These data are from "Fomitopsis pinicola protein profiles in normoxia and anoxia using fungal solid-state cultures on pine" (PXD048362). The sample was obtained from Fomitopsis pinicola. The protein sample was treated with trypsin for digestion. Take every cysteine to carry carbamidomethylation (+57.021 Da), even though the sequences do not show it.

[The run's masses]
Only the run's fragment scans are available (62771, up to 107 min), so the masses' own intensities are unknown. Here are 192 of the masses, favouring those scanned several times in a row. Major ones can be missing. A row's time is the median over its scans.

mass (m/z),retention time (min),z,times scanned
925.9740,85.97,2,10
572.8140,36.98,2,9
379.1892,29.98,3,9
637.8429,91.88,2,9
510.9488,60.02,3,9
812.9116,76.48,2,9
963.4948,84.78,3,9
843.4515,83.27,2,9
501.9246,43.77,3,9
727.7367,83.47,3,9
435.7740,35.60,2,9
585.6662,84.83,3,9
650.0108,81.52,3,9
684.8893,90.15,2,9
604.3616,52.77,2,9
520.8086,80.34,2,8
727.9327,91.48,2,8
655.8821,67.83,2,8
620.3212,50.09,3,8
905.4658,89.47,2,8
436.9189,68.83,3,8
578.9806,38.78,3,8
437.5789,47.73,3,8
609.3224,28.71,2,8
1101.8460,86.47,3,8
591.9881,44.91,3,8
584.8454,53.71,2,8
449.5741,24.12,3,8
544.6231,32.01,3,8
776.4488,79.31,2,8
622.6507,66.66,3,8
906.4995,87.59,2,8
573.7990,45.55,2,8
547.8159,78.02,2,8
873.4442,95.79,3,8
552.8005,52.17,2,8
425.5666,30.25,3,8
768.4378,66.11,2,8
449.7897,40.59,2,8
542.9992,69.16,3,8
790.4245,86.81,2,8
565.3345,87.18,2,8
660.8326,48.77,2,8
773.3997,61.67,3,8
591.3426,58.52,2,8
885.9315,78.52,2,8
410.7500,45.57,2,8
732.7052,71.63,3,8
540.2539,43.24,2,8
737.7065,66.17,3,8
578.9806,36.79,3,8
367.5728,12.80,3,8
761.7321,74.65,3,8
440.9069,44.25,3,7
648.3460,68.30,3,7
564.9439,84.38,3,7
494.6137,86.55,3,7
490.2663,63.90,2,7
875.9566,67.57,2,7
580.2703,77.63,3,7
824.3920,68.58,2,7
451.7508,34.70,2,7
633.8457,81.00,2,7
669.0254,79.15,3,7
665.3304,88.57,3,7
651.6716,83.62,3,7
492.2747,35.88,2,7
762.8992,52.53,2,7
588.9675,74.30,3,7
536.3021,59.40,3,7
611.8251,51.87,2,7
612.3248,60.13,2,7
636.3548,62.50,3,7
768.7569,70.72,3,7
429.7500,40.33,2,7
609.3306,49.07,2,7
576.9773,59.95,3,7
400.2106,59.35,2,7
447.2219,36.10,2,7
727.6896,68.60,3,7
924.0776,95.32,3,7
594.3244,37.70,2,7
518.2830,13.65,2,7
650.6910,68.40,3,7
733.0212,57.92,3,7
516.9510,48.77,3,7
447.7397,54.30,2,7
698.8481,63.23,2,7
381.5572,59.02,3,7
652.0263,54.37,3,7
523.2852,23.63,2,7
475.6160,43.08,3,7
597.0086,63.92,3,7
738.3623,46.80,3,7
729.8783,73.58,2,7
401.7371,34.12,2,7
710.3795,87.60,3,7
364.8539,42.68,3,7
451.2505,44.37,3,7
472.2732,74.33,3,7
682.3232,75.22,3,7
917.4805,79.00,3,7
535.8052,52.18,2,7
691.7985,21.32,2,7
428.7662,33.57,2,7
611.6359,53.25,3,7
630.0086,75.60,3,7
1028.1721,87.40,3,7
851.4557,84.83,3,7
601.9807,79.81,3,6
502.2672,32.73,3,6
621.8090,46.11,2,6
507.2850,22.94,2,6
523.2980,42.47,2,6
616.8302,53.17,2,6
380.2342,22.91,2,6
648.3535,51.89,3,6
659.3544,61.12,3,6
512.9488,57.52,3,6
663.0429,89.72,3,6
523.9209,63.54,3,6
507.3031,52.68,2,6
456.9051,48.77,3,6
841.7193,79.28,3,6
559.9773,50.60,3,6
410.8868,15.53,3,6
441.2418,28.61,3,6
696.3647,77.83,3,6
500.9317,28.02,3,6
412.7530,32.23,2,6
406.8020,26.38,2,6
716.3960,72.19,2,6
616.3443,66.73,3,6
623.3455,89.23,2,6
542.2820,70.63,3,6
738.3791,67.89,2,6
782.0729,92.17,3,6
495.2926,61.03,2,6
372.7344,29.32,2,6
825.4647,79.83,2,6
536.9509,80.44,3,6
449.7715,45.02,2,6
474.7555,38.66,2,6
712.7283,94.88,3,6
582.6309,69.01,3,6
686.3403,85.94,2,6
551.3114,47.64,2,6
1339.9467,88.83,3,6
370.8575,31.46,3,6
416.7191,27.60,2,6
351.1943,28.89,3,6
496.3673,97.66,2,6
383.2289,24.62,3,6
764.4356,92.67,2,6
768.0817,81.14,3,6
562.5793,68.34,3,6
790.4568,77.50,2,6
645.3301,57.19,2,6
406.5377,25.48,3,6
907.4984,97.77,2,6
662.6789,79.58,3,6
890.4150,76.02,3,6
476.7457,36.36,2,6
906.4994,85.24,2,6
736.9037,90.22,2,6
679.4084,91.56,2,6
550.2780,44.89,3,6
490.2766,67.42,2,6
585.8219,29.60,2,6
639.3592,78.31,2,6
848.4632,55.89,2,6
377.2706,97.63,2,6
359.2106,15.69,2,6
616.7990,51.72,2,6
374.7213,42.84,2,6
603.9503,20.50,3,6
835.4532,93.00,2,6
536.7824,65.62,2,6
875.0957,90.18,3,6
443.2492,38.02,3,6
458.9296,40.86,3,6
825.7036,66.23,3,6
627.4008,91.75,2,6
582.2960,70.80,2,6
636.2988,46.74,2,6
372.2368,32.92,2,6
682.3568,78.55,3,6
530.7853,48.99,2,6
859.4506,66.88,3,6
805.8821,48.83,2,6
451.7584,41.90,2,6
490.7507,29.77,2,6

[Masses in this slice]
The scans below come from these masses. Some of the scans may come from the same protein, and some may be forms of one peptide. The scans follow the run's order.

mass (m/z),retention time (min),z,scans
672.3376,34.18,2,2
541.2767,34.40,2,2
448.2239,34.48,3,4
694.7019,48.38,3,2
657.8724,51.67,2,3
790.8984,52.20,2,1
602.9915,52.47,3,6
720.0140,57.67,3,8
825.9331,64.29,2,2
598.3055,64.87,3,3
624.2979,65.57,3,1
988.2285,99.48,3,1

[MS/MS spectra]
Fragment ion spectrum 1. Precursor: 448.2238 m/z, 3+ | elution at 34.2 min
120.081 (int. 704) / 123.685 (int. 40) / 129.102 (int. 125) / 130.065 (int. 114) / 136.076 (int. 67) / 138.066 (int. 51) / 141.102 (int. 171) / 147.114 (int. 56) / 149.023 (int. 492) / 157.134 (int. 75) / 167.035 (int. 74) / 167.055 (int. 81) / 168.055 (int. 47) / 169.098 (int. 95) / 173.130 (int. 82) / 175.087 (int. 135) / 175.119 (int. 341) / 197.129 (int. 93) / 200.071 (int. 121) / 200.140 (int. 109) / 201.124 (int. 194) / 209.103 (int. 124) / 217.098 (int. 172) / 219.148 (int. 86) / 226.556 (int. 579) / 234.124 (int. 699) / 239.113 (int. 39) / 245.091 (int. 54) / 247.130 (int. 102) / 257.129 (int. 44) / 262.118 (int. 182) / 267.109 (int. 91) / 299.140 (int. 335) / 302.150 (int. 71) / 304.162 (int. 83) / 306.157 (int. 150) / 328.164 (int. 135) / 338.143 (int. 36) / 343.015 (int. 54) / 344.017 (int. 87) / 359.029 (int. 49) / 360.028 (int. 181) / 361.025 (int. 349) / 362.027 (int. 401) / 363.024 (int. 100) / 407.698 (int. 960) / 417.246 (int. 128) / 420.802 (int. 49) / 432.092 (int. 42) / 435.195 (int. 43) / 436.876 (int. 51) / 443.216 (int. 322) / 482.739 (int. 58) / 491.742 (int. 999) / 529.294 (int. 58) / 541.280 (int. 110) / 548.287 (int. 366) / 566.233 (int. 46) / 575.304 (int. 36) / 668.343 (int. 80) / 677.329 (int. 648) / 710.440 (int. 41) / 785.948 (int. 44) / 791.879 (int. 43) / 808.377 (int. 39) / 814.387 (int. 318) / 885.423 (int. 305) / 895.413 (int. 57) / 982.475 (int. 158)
Assigned peaks:
120.081  imm. F
141.102  PA-CO internal
169.098  PA internal
175.119  y1
197.129  VP internal
209.103  AH internal
234.124  a2
239.113  HE-CO internal
245.091  b2-NH3
262.118  b2
267.109  HE internal
304.162  y2
306.157  PAH internal
328.164  y8+++
338.143  AHE internal
407.698  y6++
417.246  y3
443.216  y7++
482.739  y8-H2O++
491.742  y8++
541.280  y9++
548.287  y4
677.329  y5
814.387  y6
885.423  y7
982.475  y8
Candidates, best first:
* NFVPAHEMIER | 0.99
From: Formate dehydrogenase (FOMPIDRAFT_1039841, S8G416, Fomitopsis schrenkii)

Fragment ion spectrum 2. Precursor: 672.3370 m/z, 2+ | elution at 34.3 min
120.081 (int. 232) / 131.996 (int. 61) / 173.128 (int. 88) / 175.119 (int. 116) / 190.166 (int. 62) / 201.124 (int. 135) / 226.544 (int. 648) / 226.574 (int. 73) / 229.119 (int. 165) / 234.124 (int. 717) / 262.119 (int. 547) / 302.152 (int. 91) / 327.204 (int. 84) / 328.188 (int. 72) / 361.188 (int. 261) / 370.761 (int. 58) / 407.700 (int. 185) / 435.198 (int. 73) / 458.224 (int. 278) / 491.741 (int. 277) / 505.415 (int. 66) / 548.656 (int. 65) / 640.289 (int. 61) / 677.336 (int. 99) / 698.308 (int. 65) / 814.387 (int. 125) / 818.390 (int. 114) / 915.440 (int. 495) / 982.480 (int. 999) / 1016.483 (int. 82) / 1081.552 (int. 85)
Assigned peaks:
120.081  imm. F
175.119  y1
234.124  a2
262.119  b2
361.188  b3
407.700  y6++
435.198  PAHE internal
491.741  y8++
677.336  y5
814.387  y6
982.480  y8
1081.552  y9
Candidates, best first:
* NFVPAHEMIER picked at isotope +1 | 0.95
From: Formate dehydrogenase (FOMPIDRAFT_1039841, S8G416, Fomitopsis schrenkii)

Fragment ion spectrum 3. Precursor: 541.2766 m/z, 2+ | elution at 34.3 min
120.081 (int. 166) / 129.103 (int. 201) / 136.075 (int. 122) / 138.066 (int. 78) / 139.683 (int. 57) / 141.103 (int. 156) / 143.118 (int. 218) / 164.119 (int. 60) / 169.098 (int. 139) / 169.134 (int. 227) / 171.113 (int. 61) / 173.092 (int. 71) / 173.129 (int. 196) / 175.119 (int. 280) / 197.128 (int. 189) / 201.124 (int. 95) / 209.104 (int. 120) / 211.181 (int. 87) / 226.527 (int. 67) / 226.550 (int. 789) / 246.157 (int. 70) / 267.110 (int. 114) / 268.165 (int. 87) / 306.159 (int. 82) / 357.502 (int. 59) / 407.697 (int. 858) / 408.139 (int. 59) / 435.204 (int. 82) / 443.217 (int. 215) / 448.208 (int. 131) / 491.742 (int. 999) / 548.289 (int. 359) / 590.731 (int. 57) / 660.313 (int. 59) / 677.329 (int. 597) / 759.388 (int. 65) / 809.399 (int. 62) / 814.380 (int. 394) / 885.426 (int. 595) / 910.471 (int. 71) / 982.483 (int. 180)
Relative to scan 1, this peptide measures about 261.11 Da lighter. Recurring here: that scan's y4, y5, y6, y6++, y7, y7++, y8 and y8++.
Assigned peaks:
141.103  PA-CO internal
169.098  PA internal
169.134  a2
175.119  y1
197.128  b2
209.104  AH internal
267.110  HE internal
268.165  b3
407.697  y6++
443.217  y7++
491.742  y8++
548.289  y4
677.329  y5
814.380  y6
885.426  y7
982.483  y8
Candidates, best first:
* VPAHEMIER | 0.99
From: Formate dehydrogenase (FOMPIDRAFT_1039841, S8G416, Fomitopsis schrenkii)

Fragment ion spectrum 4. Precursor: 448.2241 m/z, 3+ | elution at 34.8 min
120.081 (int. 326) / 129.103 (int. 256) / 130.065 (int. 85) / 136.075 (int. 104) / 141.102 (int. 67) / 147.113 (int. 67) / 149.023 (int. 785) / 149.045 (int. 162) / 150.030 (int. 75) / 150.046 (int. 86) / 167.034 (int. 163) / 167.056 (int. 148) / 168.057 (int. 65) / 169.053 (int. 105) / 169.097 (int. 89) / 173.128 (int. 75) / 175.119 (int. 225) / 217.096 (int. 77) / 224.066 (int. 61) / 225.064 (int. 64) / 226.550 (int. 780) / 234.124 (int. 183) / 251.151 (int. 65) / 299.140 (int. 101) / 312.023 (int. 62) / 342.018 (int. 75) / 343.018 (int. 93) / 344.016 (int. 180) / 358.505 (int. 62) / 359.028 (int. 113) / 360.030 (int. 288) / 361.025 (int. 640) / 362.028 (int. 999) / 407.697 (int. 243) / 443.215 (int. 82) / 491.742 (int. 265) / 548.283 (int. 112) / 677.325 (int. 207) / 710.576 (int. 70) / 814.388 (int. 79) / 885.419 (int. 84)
The same precursor as scan 1. Shared peaks include that scan's y1, y4, y5, y6, y6++, y7, y7++ and y8++.
Assigned peaks:
120.081  imm. F
175.119  y1
234.124  a2
407.697  y6++
443.215  y7++
491.742  y8++
548.283  y4
677.325  y5
814.388  y6
885.419  y7
Candidates, best first:
* NFVPAHEMIER | 0.99
From: Formate dehydrogenase (FOMPIDRAFT_1039841, S8G416, Fomitopsis schrenkii)

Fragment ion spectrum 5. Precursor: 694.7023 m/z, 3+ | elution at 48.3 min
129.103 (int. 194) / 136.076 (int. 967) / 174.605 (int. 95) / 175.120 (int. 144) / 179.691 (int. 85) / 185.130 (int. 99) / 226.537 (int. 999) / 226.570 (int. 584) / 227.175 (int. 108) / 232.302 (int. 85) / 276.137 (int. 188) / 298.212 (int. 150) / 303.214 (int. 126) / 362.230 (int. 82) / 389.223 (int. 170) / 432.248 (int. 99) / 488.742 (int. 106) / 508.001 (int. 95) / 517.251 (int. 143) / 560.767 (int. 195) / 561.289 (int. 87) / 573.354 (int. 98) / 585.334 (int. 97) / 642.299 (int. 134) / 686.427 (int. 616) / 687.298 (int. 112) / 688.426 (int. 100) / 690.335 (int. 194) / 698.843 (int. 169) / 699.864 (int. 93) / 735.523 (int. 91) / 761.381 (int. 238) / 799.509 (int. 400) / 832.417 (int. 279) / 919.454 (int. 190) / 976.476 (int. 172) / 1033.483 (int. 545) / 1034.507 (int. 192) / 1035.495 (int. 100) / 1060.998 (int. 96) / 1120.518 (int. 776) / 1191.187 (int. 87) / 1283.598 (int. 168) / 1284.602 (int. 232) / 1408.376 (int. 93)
Assigned peaks:
136.076  imm. Y
175.120  y1
185.130  LA internal
227.175  IL internal
276.137  b2
298.212  ILA internal
303.214  y2
389.223  b3
432.248  y3
488.742  y9++
517.251  y10++
560.767  y11++
561.289  y4
573.354  b5
642.299  y12++
686.427  b6
690.335  y5
698.843  y13++
761.381  y6
799.509  b7
832.417  y7
919.454  y8
976.476  y9
1033.483  y10
1120.518  y11
1283.598  y12
1284.602  y12 13C
Candidates, best first:
* M[+15.9949]KILAILYSGGSAAEEEKR | 0.99
From: Formate dehydrogenase (FOMPIDRAFT_1039841, S8G416, Fomitopsis schrenkii)

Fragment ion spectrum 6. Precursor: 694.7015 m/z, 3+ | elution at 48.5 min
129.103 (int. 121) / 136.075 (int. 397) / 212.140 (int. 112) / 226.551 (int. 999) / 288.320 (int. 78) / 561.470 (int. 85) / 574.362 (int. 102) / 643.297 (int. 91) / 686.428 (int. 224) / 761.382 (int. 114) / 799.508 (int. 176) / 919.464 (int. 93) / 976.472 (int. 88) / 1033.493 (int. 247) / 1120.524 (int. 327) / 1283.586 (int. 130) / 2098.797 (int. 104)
The same precursor as scan 5 and at about the same time. Shared peaks include scan 5's b6, b7, y6, y9, y10, y11 and y12.
Assigned peaks:
136.075  imm. Y
212.140  b2-CH4SO
686.428  b6
761.382  y6
799.508  b7
976.472  y9
1033.493  y10
1120.524  y11
1283.586  y12
Candidates, best first:
* M[+15.9949]KILAILYSGGSAAEEEKR | 0.90
From: Formate dehydrogenase (FOMPIDRAFT_1039841, S8G416, Fomitopsis schrenkii)

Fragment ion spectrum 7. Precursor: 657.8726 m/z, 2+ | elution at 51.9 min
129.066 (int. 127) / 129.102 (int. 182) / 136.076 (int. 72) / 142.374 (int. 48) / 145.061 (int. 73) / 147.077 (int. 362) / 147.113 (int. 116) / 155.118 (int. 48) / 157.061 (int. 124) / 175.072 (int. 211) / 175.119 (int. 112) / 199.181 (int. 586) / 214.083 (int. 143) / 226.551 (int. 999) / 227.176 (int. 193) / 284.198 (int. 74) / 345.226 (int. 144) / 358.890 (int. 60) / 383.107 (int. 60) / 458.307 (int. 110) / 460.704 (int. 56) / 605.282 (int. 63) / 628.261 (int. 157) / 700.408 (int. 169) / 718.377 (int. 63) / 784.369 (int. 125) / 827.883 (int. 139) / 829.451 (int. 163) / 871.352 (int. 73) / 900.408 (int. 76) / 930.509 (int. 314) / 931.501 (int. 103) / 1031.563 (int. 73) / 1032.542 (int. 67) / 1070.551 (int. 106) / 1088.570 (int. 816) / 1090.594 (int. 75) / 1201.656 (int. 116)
Assigned peaks:
175.119  y1
199.181  a2
227.176  b2
284.198  b3
345.226  y3
458.307  y4
700.408  y6
829.451  y7
930.509  y8
1031.563  y9
1070.551  y10-H2O
1088.570  y10
1201.656  y11
Candidates, best first:
* LLGTTENQLGIR | 0.99
From: Formate dehydrogenase (FOMPIDRAFT_1039841, S8G416, Fomitopsis schrenkii)

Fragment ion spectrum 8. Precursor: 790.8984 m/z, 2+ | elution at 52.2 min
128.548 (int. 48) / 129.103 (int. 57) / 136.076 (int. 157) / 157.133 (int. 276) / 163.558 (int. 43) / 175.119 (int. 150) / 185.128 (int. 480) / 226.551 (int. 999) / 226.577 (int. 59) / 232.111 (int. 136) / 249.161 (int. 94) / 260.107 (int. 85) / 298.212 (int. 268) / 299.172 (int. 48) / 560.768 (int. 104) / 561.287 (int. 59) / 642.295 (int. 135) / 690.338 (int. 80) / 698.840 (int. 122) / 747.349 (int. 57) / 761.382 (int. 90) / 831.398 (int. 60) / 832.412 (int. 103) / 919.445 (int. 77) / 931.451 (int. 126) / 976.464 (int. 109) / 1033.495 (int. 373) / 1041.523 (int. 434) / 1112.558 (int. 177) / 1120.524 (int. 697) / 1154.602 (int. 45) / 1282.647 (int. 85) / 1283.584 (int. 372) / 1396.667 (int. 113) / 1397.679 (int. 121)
Relative to scan 6, this peptide measures about 501.30 Da lighter. Shared peaks include that scan's y6, y9, y10, y11 and y12. Shifted by that mass: that scan's b6 to 185.128 (b2 here), b7 to 298.212 (b3 here).
Assigned peaks:
136.076  imm. Y
157.133  a2
175.119  y1
185.128  b2
298.212  b3
560.768  y11++
642.295  y12++
690.338  y5
698.840  y13++
761.382  y6
832.412  y7
919.445  y8
976.464  y9
1033.495  y10
1120.524  y11
1283.584  y12
1396.667  y13
1397.679  y13 13C
Candidates, best first:
* AILYSGGSAAEEEKR | 0.99
From: Formate dehydrogenase (FOMPIDRAFT_1039841, S8G416, Fomitopsis schrenkii)

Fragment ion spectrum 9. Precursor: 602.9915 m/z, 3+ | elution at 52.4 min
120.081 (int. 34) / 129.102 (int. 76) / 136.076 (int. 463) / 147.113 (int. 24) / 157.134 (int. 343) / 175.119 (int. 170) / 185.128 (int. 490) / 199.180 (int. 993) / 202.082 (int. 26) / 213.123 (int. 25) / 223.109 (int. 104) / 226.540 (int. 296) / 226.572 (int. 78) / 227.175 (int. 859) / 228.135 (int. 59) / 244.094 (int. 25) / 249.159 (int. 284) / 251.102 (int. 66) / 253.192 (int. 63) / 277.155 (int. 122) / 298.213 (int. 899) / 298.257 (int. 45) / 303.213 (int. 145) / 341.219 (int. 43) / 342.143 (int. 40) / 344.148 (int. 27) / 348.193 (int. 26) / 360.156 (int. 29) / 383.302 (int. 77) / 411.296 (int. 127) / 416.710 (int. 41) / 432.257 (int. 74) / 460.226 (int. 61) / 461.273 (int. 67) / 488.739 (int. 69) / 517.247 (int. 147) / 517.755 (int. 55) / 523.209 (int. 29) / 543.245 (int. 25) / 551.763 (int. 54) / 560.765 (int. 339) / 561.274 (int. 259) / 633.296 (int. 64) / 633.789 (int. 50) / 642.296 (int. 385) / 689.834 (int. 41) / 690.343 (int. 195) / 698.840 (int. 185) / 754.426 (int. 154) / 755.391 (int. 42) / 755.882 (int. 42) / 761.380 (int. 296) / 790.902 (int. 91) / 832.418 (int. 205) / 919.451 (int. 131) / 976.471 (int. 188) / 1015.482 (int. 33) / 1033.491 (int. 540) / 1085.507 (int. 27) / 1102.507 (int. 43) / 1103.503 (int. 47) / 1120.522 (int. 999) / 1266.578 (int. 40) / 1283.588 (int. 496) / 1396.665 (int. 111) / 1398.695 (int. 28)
Against scan 8, the neutral mass is about 226.17 Da heavier. Recurring here: that scan's y9, y10, y11, y11++, y12, y12++, y13 and y13++. Moved by the same mass: that scan's b2 to 411.296 (b4 here).
Assigned peaks:
136.076  imm. Y
157.134  LA-CO internal
175.119  y1
185.128  LA internal
199.180  a2
202.082  SGG internal
223.109  YS-CO internal
227.175  b2
249.159  LY-CO internal
251.102  YS internal
277.155  LY internal
298.213  b3
303.213  y2
383.302  a4
411.296  b4
416.710  y7++
432.257  y3
460.226  y8++
461.273  AILY internal
488.739  y9++
517.247  y10++
551.763  y11-H2O++
560.765  y11++
633.296  y12-H2O++
633.789  y12-NH3++
642.296  y12++
689.834  y13-H2O++
690.343  y5
698.840  y13++
761.380  y6
790.902  y15++
832.418  y7
919.451  y8
976.471  y9
1015.482  y10-H2O
1033.491  y10
1102.507  y11-H2O
1103.503  y11-NH3
1120.522  y11
1283.588  y12
1396.665  y13
Candidates, best first:
* ILAILYSGGSAAEEEKR | 0.99
From: Formate dehydrogenase (FOMPIDRAFT_1039841, S8G416, Fomitopsis schrenkii)

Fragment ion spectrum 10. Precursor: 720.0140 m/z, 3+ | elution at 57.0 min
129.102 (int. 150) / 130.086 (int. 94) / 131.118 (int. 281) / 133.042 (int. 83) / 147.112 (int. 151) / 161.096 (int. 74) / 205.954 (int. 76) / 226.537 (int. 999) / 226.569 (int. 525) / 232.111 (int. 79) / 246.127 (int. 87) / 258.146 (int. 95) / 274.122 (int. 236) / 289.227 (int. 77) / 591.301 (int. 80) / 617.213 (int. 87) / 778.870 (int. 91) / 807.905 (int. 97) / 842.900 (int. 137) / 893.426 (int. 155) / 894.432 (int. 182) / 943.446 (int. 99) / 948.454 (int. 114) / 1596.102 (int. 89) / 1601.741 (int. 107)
Assigned peaks:
129.102  y1-H2O
130.086  y1-NH3
133.042  imm. C(cam)
147.112  y1
246.127  a2
258.146  y2-H2O
274.122  b2
778.870  y14++
842.900  y16++
893.426  y17++
948.454  y8
Candidates, best first:
* ICVTAGVGSDHIDLNACVEK | 0.90
From: Formate dehydrogenase (FOMPIDRAFT_1039841, S8G416, Fomitopsis schrenkii)

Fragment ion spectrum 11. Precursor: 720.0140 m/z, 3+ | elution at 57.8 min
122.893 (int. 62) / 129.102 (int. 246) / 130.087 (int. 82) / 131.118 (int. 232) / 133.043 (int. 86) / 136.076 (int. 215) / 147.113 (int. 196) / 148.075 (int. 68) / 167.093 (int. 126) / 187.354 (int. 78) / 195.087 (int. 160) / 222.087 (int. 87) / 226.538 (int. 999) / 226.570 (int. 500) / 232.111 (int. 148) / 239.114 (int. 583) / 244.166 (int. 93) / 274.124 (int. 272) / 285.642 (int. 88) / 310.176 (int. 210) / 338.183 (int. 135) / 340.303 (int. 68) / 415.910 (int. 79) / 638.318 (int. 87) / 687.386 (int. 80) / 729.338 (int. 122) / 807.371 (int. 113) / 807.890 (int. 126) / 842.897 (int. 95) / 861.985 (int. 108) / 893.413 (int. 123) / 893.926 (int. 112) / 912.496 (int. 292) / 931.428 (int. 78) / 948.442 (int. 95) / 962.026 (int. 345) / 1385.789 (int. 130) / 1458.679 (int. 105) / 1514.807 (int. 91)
The same precursor as scan 10. Recurring here: scan 10's b2, y1, y8, y16++ and y17++.
Assigned peaks:
129.102  y1-H2O
130.087  y1-NH3
133.043  imm. C(cam)
147.113  y1
274.124  b2
729.338  y13++
807.371  y15++
842.897  y16++
893.413  y17++
931.428  y8-NH3
948.442  y8
Candidates, best first:
* ICVTAGVGSDHIDLNACVEK | 0.90
From: Formate dehydrogenase (FOMPIDRAFT_1039841, S8G416, Fomitopsis schrenkii)

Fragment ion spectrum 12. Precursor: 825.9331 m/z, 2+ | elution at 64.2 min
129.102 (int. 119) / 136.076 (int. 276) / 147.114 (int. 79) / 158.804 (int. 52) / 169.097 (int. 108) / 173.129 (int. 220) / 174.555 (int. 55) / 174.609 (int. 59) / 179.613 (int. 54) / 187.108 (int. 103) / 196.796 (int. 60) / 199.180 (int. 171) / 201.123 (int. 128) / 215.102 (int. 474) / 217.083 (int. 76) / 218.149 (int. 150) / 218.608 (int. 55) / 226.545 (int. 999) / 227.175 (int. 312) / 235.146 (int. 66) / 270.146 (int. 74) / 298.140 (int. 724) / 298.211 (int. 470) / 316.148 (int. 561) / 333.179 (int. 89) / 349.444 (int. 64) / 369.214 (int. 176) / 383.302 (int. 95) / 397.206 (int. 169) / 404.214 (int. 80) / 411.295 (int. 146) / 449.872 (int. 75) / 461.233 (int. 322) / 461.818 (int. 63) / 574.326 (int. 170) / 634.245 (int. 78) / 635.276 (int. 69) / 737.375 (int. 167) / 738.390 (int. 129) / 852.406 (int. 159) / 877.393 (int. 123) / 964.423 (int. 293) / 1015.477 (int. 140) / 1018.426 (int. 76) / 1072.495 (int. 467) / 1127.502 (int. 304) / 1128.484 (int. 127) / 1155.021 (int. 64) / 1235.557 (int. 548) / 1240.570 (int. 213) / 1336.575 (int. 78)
Relative to scan 9, the neutral mass is about 156.10 Da lighter. Recurring here: scan 9's b2, b3 and b4. Shifted by that mass: that scan's y2 to 147.114 (y1 here), y10 to 877.393 (y9 here), y11 to 964.423 (y10 here), y12 to 1127.502 (y11 here), y13 to 1240.570 (y12 here).
Assigned peaks:
129.102  y1-H2O
136.076  imm. Y
147.114  y1
199.180  a2
227.175  b2
298.211  b3
383.302  a4
411.295  b4
877.393  y9
964.423  y10
1127.502  y11
1240.570  y12
Candidates, best first:
* ILAILYSGGSAAEEEK | 0.90
From: Formate dehydrogenase (FOMPIDRAFT_1039841, S8G416, Fomitopsis schrenkii)
Probable co-eluting peptide: VDTVYGYDYLGADAK, 2+, precursor 825.39. Ions: b2 215.102, y2 218.149, b3 316.148, y3 333.179, y4 404.214, y5 461.233, y8 852.406, y9 1015.477, y10 1072.495, y11 1235.557

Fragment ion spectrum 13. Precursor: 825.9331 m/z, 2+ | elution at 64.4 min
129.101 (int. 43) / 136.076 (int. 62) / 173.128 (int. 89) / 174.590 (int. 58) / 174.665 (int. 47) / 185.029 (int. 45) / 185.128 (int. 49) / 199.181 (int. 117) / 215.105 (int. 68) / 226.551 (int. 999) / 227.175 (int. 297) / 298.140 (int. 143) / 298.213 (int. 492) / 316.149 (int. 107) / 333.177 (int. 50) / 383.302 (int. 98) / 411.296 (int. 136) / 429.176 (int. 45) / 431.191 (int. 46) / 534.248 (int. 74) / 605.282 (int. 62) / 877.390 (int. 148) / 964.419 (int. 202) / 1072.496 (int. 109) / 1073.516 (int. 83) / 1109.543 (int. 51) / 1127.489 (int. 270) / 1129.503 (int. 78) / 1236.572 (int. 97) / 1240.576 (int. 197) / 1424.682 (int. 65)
Same precursor as scan 12 and at about the same time. The peaks in common include scan 12's b2, b3, b4, y9, y10, y11 and y12.
Assigned peaks:
129.101  y1-H2O
136.076  imm. Y
185.128  LA internal
199.181  a2
227.175  b2
298.213  b3
383.302  a4
411.296  b4
534.248  y4
605.282  y5
877.390  y9
964.419  y10
1127.489  y11
1240.576  y12
1424.682  y14
Candidates, best first:
* ILAILYSGGSAAEEEK | 0.99
From: Formate dehydrogenase (FOMPIDRAFT_1039841, S8G416, Fomitopsis schrenkii)

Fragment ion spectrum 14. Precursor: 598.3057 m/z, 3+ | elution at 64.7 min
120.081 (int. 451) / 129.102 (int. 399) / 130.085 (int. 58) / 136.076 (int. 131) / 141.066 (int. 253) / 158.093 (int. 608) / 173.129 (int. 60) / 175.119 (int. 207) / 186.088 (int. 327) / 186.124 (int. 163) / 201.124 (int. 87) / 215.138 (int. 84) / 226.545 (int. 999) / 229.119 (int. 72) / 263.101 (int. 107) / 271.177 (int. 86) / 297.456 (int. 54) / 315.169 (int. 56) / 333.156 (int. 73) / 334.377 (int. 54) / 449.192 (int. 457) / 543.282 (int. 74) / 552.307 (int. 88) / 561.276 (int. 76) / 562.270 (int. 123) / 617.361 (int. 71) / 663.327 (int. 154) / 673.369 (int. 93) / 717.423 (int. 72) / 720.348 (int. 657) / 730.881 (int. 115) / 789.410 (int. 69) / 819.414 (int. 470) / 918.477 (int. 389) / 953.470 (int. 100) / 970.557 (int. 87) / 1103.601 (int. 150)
Assigned peaks:
120.081  imm. F
158.093  a2
175.119  y1
186.088  b2
186.124  GK internal
201.124  DL-CO internal
215.138  TI internal
229.119  DL internal
263.101  FD internal
315.169  EGK internal
333.156  b3
449.192  y4
552.307  y11++
562.270  y5
663.327  y6
673.369  y13++
720.348  y7
730.881  y14++
819.414  y8
918.477  y9
1103.601  y11
Candidates, best first:
* NAFDLEGKVVGTIGCGR | 0.99
From: Formate dehydrogenase (FOMPIDRAFT_1039841, S8G416, Fomitopsis schrenkii)

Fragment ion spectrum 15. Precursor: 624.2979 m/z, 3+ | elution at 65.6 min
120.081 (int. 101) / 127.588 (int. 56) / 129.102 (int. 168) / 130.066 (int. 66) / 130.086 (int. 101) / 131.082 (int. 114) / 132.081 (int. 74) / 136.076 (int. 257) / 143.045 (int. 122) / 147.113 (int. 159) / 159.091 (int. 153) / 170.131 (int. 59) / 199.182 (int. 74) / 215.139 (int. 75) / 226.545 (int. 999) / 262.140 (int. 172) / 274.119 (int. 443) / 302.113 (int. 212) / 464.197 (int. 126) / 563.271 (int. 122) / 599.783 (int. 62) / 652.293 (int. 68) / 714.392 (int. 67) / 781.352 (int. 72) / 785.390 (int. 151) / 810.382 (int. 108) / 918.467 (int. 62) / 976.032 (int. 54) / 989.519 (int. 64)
Assigned peaks:
129.102  y1-H2O
130.086  y1-NH3
147.113  y1
159.091  imm. W
262.140  y2
274.119  a2
302.113  b2
464.197  y4
563.271  y5
785.390  y14++
918.467  y8
Candidates, best first:
* DWLESQGHELIVSDDK | 0.90
From: Formate dehydrogenase (FOMPIDRAFT_1039841, S8G416, Fomitopsis schrenkii)

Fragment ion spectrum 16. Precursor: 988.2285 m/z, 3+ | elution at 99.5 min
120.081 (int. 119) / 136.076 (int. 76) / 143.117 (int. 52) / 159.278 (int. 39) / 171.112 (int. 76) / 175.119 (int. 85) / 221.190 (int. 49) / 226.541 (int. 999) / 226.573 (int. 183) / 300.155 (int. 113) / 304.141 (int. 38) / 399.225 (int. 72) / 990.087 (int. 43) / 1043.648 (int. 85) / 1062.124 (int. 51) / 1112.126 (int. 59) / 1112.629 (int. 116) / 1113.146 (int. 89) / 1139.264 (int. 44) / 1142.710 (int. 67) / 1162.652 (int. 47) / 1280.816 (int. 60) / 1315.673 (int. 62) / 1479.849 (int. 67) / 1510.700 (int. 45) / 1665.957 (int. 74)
Assigned peaks:
143.117  a2
171.112  b2
175.119  y1
300.155  b3
399.225  b4
1043.648  y9
1112.126  y21++
1112.629  y21++ 13C
1479.849  y13
1665.957  y15
Candidates, best first:
* GIEVLEVTGSNVVSVAEHVVMSILLLVR | 0.90
From: Formate dehydrogenase (FOMPIDRAFT_1039841, S8G416, Fomitopsis schrenkii)

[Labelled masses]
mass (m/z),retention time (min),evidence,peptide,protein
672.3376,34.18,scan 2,NFVPAHEMIER picked at isotope +1,Formate dehydrogenase (S8G416)
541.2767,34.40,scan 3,VPAHEMIER,Formate dehydrogenase (S8G416)
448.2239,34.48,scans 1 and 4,NFVPAHEMIER,Formate dehydrogenase (S8G416)
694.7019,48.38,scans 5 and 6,M[+15.9949]KILAILYSGGSAAEEEKR,Formate dehydrogenase (S8G416)
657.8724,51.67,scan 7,LLGTTENQLGIR,Formate dehydrogenase (S8G416)
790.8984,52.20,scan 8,AILYSGGSAAEEEKR,Formate dehydrogenase (S8G416)
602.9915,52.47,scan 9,ILAILYSGGSAAEEEKR,Formate dehydrogenase (S8G416)
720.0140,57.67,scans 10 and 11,ICVTAGVGSDHIDLNACVEK,Formate dehydrogenase (S8G416)
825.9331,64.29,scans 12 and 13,ILAILYSGGSAAEEEK,Formate dehydrogenase (S8G416)
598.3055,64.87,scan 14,NAFDLEGKVVGTIGCGR,Formate dehydrogenase (S8G416)
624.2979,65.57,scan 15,DWLESQGHELIVSDDK,Formate dehydrogenase (S8G416)
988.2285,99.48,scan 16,GIEVLEVTGSNVVSVAEHVVMSILLLVR,Formate dehydrogenase (S8G416)

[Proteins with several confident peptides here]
- Scans 1, 2, 3, 4, 5, 6, 7, 8, 9, 10, 11, 12, 13, 14, 15 and 16: 11 peptides of Formate dehydrogenase (FOMPIDRAFT_1039841, S8G416, Fomitopsis schrenkii). These scans cover residues 1-47, 87-145 and 156-172 of its 358 residues.